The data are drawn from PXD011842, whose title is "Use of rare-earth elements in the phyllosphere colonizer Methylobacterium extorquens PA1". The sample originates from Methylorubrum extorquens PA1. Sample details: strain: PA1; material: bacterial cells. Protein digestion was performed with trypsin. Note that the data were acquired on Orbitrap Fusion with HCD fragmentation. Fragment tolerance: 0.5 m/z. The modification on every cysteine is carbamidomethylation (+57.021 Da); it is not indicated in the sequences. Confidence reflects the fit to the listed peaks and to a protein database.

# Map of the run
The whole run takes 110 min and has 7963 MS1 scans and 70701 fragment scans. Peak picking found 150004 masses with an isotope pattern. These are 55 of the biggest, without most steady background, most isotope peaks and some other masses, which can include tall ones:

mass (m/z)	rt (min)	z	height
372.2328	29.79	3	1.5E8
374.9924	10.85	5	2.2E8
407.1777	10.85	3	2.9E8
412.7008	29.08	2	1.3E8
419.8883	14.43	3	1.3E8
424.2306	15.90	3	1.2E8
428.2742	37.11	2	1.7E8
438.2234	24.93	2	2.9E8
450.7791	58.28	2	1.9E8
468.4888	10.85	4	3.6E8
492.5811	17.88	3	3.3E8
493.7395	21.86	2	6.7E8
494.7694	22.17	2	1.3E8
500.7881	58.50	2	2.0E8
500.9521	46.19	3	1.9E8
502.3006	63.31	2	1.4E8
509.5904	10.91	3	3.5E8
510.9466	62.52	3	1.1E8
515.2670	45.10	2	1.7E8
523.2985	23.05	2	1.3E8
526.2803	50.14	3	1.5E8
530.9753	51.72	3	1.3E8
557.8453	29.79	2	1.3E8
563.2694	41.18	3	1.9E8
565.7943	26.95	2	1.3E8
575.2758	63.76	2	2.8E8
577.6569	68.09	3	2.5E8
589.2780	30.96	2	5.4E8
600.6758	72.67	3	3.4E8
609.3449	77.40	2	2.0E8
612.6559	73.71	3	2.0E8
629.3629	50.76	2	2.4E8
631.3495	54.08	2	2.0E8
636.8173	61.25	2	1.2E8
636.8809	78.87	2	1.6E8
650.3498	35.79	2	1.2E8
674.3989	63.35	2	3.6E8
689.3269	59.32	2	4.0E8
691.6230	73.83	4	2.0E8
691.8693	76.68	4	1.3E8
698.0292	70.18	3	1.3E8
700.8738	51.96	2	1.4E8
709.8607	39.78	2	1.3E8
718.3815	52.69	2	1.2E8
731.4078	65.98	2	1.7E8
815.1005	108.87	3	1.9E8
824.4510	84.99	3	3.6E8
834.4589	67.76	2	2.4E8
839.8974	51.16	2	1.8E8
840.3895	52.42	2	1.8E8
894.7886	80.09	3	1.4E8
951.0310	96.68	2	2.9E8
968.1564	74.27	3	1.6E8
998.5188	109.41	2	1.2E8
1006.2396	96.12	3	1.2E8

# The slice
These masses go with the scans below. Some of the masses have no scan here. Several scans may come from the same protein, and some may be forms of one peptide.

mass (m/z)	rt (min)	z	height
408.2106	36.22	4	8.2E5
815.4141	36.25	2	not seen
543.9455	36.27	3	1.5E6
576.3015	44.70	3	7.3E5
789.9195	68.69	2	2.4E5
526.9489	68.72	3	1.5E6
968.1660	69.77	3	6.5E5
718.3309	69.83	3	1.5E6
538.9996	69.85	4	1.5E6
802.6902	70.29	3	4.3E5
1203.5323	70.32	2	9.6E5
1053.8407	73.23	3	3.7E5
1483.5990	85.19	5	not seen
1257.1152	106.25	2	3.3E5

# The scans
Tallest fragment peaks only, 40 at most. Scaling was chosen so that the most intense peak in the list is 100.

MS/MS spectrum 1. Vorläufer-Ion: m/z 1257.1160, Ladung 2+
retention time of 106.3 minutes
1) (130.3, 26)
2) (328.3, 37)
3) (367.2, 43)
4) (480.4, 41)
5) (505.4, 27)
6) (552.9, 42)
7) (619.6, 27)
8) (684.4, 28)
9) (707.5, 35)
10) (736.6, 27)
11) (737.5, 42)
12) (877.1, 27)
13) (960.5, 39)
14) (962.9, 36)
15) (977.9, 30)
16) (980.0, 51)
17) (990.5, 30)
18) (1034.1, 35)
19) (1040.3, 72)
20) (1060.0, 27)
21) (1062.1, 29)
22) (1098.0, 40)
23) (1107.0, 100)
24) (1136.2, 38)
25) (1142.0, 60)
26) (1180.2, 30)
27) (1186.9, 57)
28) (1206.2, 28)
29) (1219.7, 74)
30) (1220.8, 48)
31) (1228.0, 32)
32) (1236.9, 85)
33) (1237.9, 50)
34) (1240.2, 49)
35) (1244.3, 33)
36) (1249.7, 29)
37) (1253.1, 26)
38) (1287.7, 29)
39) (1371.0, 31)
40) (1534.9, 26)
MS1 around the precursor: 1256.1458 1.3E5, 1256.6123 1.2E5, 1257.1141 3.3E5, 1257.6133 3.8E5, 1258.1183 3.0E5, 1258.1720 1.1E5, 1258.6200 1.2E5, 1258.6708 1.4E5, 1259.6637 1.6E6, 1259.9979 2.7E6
Top hit: VMAPMGGYGDWEGTVLLANALGYK
Estimated probability: 0.90
From: Formate dehydrogenase subunit alpha (BK022_05315, A0A1S1P3A3, Methylorubrum extorquens)
Peak labels:
1107.0	y21++
1219.7	y12
1142.0	y22++
1220.8	y12 M+1
367.2	y3
480.4	y4
962.9	y9
736.6	y7
130.3	y1-NH3
1534.9	y14

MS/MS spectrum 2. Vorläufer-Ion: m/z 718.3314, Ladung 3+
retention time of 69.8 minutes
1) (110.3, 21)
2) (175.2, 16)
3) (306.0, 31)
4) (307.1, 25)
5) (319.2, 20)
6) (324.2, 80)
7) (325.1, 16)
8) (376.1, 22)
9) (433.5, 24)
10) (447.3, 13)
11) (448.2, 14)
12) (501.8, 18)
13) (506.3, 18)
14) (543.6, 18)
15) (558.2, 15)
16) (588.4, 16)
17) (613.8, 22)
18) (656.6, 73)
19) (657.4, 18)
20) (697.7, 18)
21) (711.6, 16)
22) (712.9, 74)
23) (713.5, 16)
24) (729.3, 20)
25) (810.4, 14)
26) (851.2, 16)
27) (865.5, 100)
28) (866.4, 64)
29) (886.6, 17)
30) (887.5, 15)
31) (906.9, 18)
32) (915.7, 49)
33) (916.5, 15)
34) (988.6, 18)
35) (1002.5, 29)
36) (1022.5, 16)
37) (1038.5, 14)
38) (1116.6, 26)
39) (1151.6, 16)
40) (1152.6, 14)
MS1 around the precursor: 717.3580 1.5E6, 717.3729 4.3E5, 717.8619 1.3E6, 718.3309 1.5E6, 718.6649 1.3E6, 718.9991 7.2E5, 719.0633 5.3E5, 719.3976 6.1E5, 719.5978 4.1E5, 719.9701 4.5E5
Top hit: WHEEDVLEIHPFDAEMR
Estimated probability: 0.99
From: Formate dehydrogenase subunit alpha (BK022_05315, A0A1S1P3A3, Methylorubrum extorquens)
Peak labels:
865.5	y7
324.2	b2
656.6	y16+++
866.4	y7 M+1
915.7	y15++
306.0	y2
1002.5	y8
433.5	y7++
613.8	y10-H2O++
729.3	y12++
506.3	y4
501.8	y8++
851.2	y14++ or b14-H2O++
1151.6	b9
175.2	y1
558.2	y9++
1152.6	b9 M+1
1038.5	b8

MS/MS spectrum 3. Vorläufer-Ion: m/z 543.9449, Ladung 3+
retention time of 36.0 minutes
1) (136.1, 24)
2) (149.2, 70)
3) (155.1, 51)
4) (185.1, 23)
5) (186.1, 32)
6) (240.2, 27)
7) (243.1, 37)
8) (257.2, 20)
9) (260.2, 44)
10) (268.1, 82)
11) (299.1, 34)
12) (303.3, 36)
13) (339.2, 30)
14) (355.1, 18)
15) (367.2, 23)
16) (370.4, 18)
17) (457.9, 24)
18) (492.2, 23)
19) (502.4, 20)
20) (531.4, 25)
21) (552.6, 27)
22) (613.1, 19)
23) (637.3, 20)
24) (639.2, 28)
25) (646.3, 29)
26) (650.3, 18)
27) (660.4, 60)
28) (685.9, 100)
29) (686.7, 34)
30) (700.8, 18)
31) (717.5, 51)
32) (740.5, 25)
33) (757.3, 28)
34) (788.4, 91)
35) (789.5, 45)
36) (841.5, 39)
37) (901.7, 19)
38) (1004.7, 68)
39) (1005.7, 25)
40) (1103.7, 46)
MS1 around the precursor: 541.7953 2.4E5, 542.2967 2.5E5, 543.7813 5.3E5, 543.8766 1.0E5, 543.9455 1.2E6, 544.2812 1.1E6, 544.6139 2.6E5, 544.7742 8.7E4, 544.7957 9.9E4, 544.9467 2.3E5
Top hit: MQPGIVYTTFHHAK
Estimated probability: 0.99
From: Formate dehydrogenase subunit alpha (BK022_05315, A0A1S1P3A3, Methylorubrum extorquens)
Peak labels:
685.9	y12++
1004.7	y8
1103.7	y9
260.2	b2
841.5	y7
552.6	y9++
740.5	y6
1005.7	y8 M+1
136.1	imm(Y)
457.9	y12+++
637.3	y11++

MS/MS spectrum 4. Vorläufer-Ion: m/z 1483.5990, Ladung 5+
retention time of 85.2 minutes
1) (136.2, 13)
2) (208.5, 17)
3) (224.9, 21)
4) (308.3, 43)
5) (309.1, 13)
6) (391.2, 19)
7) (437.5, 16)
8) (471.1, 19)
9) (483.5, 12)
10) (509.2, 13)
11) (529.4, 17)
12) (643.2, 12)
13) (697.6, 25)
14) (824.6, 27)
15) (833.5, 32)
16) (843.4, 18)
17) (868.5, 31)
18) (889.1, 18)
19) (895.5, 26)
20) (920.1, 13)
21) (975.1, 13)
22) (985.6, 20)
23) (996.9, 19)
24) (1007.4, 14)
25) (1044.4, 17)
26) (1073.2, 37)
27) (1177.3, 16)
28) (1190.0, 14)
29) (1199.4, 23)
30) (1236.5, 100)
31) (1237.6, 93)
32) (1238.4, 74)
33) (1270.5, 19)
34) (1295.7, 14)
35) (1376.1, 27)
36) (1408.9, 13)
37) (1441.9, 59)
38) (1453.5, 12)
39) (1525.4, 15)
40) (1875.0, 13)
Top hit: no reliable match

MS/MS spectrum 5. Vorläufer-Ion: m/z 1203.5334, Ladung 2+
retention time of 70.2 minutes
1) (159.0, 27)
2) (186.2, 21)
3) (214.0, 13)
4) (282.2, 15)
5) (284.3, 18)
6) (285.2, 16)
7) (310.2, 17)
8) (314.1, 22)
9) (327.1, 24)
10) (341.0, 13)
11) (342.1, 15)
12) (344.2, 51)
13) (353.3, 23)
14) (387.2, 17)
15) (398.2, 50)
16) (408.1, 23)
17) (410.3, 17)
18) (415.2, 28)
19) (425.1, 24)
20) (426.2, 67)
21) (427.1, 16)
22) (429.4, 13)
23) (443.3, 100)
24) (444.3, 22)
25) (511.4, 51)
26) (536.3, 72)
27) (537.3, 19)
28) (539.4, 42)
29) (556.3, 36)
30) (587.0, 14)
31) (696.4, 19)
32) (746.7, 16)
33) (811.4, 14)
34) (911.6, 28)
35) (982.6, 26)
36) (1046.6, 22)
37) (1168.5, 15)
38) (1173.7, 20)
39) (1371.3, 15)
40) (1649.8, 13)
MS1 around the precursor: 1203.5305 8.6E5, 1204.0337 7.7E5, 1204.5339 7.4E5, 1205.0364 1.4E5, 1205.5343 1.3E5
Top hit: TGANVITTDYSDWATNCPEYK
Estimated probability: 0.99
From: Formate dehydrogenase subunit alpha (BK022_05315, A0A1S1P3A3, Methylorubrum extorquens)
Peak labels:
443.3	b5
536.3	y4
426.2	b5-NH3
344.2	b4
539.4	b6-NH3
556.3	b6
415.2	a5
911.6	y7
982.6	y8 or y16++
327.1	b4-NH3
425.1	b5-H2O
444.3	b5 M+1
696.4	y5
537.3	y4 M+1
310.2	y2
427.1	b5-NH3 M+1
1168.5	y9

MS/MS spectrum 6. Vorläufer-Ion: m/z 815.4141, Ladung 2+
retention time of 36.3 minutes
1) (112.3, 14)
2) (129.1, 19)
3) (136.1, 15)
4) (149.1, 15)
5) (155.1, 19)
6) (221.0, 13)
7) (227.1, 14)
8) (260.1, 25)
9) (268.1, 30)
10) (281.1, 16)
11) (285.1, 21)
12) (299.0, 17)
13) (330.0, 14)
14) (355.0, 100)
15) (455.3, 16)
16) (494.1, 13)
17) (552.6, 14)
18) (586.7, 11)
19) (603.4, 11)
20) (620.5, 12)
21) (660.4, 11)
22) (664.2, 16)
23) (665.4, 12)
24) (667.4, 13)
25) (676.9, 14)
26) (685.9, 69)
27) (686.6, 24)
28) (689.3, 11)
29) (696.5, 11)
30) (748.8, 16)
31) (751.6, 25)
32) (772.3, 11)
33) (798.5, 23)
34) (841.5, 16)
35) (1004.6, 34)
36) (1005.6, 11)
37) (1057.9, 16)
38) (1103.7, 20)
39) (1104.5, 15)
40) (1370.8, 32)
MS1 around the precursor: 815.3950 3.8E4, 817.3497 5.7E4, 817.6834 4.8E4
The same neutral mass as scan 3, in a different charge state and at about the same time. Recurring here: scan 3's b2, y7, y8, y9, y9++ and y12++.
Top hit: MQPGIVYTTFHHAK
Estimated probability: 0.90
From: Formate dehydrogenase subunit alpha (BK022_05315, A0A1S1P3A3, Methylorubrum extorquens)
Peak labels:
355.0	y3
685.9	y12++
1004.6	y8
1370.8	y12
260.1	b2
1103.7	y9
129.1	y1-H2O
841.5	y7
136.1	imm(Y)
1104.5	y9 M+1
676.9	y12-H2O++
552.6	y9++
772.3	b7-NH3
1005.6	y8 M+1

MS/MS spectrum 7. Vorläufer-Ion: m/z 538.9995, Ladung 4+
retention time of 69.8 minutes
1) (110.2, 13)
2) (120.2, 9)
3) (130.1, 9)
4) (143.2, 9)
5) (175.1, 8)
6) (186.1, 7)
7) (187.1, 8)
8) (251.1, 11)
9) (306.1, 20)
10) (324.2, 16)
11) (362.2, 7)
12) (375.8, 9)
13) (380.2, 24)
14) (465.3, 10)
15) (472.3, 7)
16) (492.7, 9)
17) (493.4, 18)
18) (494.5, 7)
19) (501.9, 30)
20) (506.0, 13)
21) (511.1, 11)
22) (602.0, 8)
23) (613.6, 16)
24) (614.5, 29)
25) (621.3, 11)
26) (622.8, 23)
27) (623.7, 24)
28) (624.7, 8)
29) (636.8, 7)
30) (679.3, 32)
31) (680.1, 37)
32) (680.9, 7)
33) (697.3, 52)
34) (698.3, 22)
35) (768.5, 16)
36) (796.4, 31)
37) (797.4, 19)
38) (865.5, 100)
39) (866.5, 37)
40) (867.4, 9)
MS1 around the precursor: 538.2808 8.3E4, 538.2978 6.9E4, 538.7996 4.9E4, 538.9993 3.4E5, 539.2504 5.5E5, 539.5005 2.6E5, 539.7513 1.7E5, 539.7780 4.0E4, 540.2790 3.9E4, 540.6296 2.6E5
Same neutral mass as scan 2, at another charge and at about the same time. The peaks in common include scan 2's b2, y1, y7 and y8++.
Top hit: WHEEDVLEIHPFDAEMR
Estimated probability: 0.99
From: Formate dehydrogenase subunit alpha (BK022_05315, A0A1S1P3A3, Methylorubrum extorquens)
Peak labels:
865.5	y7
697.3	b5
866.5	y7 M+1
679.3	y11++
796.4	b6
501.9	y8++
622.8	y10++
698.3	b5 M+1
306.1	y2 or b2-H2O
797.4	b6 M+1
324.2	b2
768.5	y6
110.2	imm(H)
621.3	y5
120.2	imm(F)
175.1	y1

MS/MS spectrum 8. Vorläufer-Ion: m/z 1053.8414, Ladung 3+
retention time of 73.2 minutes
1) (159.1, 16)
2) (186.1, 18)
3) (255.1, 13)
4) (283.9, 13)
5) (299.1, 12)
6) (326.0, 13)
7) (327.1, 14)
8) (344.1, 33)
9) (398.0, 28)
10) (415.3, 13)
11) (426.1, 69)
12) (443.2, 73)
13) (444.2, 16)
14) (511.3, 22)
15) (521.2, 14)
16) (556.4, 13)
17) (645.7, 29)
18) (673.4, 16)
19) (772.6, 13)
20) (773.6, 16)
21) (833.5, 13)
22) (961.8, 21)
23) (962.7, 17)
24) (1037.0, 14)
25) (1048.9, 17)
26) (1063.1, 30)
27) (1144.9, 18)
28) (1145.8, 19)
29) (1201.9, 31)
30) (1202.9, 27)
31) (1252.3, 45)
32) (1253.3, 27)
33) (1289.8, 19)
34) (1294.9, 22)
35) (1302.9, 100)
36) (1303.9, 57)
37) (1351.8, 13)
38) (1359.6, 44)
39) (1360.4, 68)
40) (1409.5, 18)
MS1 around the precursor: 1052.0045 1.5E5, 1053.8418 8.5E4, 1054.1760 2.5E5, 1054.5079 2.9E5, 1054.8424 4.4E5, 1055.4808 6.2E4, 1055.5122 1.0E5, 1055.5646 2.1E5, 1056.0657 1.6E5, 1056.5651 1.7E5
Against scan 5, this peptide measures about 753.45 Da heavier. The peaks in common include that scan's b4, b5 and b6. Shifted by that mass: scan 5's y4 to 1289.8 (y11 here).
Top hit: TGANVITTDYSDWATNCPEYKVTAVQVR
Estimated probability: 0.90
From: Formate dehydrogenase subunit alpha (BK022_05315, A0A1S1P3A3, Methylorubrum extorquens)
Peak labels:
1302.9	y22++
443.2	b5
1252.3	y21++
1359.6	y23++
344.1	b4
1201.9	y20++
645.7	y11++
1294.9	b23++
961.8	y16++
1289.8	y11
1048.9	b19++
673.4	y6
444.2	b5 M+1
327.1	b4-NH3
415.3	a5
556.4	b6
326.0	b4-H2O
772.6	y7

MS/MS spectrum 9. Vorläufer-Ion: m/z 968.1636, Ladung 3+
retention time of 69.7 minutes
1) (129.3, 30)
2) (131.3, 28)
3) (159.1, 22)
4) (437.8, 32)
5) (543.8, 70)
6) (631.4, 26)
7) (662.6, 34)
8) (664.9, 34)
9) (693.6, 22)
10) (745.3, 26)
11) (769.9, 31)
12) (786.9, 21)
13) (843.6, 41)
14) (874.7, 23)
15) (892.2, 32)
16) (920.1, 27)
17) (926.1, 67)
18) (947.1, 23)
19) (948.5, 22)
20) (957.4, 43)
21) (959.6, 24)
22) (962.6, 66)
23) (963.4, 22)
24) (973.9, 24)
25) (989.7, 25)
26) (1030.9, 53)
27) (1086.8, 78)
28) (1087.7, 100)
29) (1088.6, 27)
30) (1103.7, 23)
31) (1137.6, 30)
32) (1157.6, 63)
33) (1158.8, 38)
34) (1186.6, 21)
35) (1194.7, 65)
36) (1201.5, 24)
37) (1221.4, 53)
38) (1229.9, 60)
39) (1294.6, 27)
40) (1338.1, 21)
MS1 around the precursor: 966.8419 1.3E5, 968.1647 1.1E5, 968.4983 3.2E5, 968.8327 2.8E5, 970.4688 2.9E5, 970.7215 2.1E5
Top hit: not identified

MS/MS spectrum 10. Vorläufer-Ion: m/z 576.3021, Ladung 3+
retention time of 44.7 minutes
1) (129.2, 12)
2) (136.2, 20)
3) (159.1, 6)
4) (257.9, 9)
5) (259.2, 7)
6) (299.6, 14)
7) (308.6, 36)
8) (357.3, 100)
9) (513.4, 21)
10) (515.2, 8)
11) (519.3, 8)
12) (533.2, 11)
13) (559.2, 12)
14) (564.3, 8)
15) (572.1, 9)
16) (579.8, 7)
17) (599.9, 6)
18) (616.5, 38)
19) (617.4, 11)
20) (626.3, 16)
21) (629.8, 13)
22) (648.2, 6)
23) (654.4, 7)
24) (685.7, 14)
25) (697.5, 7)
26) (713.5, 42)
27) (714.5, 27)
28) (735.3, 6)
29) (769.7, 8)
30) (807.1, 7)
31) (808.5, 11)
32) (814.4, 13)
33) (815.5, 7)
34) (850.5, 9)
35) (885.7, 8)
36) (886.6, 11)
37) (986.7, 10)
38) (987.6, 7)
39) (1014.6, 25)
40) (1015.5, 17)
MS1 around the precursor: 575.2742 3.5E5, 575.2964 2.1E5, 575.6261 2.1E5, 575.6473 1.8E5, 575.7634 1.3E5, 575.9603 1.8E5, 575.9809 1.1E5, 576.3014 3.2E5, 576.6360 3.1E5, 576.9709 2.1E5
Top hit: RINEIMGAEPPGSSLR
Estimated probability: 0.90
From: Heme biosynthesis protein HemY (BK022_17615, A0A1S1NY36, Methylorubrum extorquens)
Peak labels:
357.3	y7++ or y3-H2O
713.5	y7
616.5	y6
308.6	y6++
1014.6	b9
513.4	b4
1015.5	b9 M+1
626.3	b5
814.4	b7
129.2	a1
617.4	y6 M+1
885.7	b8
519.3	y5
815.5	b7 M+1

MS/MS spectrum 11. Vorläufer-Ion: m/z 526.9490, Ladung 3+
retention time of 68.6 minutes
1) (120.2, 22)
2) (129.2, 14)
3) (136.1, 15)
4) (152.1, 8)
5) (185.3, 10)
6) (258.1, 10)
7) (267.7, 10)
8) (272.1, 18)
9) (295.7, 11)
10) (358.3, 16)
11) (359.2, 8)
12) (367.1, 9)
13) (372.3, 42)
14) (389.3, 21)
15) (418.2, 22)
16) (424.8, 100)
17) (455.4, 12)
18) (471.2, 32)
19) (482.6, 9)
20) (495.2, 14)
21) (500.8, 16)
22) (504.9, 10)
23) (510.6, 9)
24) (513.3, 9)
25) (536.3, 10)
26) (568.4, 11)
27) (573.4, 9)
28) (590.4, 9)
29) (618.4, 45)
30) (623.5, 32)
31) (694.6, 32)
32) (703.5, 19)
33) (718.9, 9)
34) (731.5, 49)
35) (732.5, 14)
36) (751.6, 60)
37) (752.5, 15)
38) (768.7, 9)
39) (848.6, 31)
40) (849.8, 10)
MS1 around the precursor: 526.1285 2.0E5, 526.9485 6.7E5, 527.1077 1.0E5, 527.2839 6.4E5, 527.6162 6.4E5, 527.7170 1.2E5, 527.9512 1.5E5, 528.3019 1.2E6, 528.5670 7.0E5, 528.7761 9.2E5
Top hit: YAHVFLPGASFLEK
Estimated probability: 0.99
From: Formate dehydrogenase subunit alpha (BK022_05315, A0A1S1P3A3, Methylorubrum extorquens)
Peak labels:
424.8	y8++
751.6	y7
731.5	b6
618.4	b5
372.3	b3
694.6	y6
623.5	y5
848.6	y8
120.2	imm(F)
389.3	y3
703.5	a6
752.5	y7 M+1
136.1	imm(Y)
732.5	b6 M+1
129.2	y1-H2O
849.8	y8 M+1
536.3	y4
590.4	a5

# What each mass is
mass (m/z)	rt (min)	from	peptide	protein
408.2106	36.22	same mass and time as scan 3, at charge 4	MQPGIVYTTFHHAK	Formate dehydrogenase subunit alpha (A0A1S1P3A3)
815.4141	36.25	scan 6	MQPGIVYTTFHHAK	Formate dehydrogenase subunit alpha (A0A1S1P3A3)
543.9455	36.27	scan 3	MQPGIVYTTFHHAK	Formate dehydrogenase subunit alpha (A0A1S1P3A3)
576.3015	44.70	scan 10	RINEIMGAEPPGSSLR	Heme biosynthesis protein HemY (A0A1S1NY36)
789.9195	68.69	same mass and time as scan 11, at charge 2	YAHVFLPGASFLEK	Formate dehydrogenase subunit alpha (A0A1S1P3A3)
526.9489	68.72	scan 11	YAHVFLPGASFLEK	Formate dehydrogenase subunit alpha (A0A1S1P3A3)
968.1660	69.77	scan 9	unknown	-
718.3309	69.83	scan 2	WHEEDVLEIHPFDAEMR	Formate dehydrogenase subunit alpha (A0A1S1P3A3)
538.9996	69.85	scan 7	WHEEDVLEIHPFDAEMR	Formate dehydrogenase subunit alpha (A0A1S1P3A3)
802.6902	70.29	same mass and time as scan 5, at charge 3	TGANVITTDYSDWATNCPEYK	Formate dehydrogenase subunit alpha (A0A1S1P3A3)
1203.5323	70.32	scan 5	TGANVITTDYSDWATNCPEYK	Formate dehydrogenase subunit alpha (A0A1S1P3A3)
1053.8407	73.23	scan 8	TGANVITTDYSDWATNCPEYKVTAVQVR	Formate dehydrogenase subunit alpha (A0A1S1P3A3)
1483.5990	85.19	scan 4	unknown	-
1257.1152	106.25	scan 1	VMAPMGGYGDWEGTVLLANALGYK	Formate dehydrogenase subunit alpha (A0A1S1P3A3)

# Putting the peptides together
- Scans 1, 2, 3, 5, 6, 7, 8 and 11: 6 peptides of Formate dehydrogenase subunit alpha (BK022_05315, A0A1S1P3A3, Methylorubrum extorquens). These scans cover residues 682-695, 712-735, 839-855 and 882-923 of its 950 residues.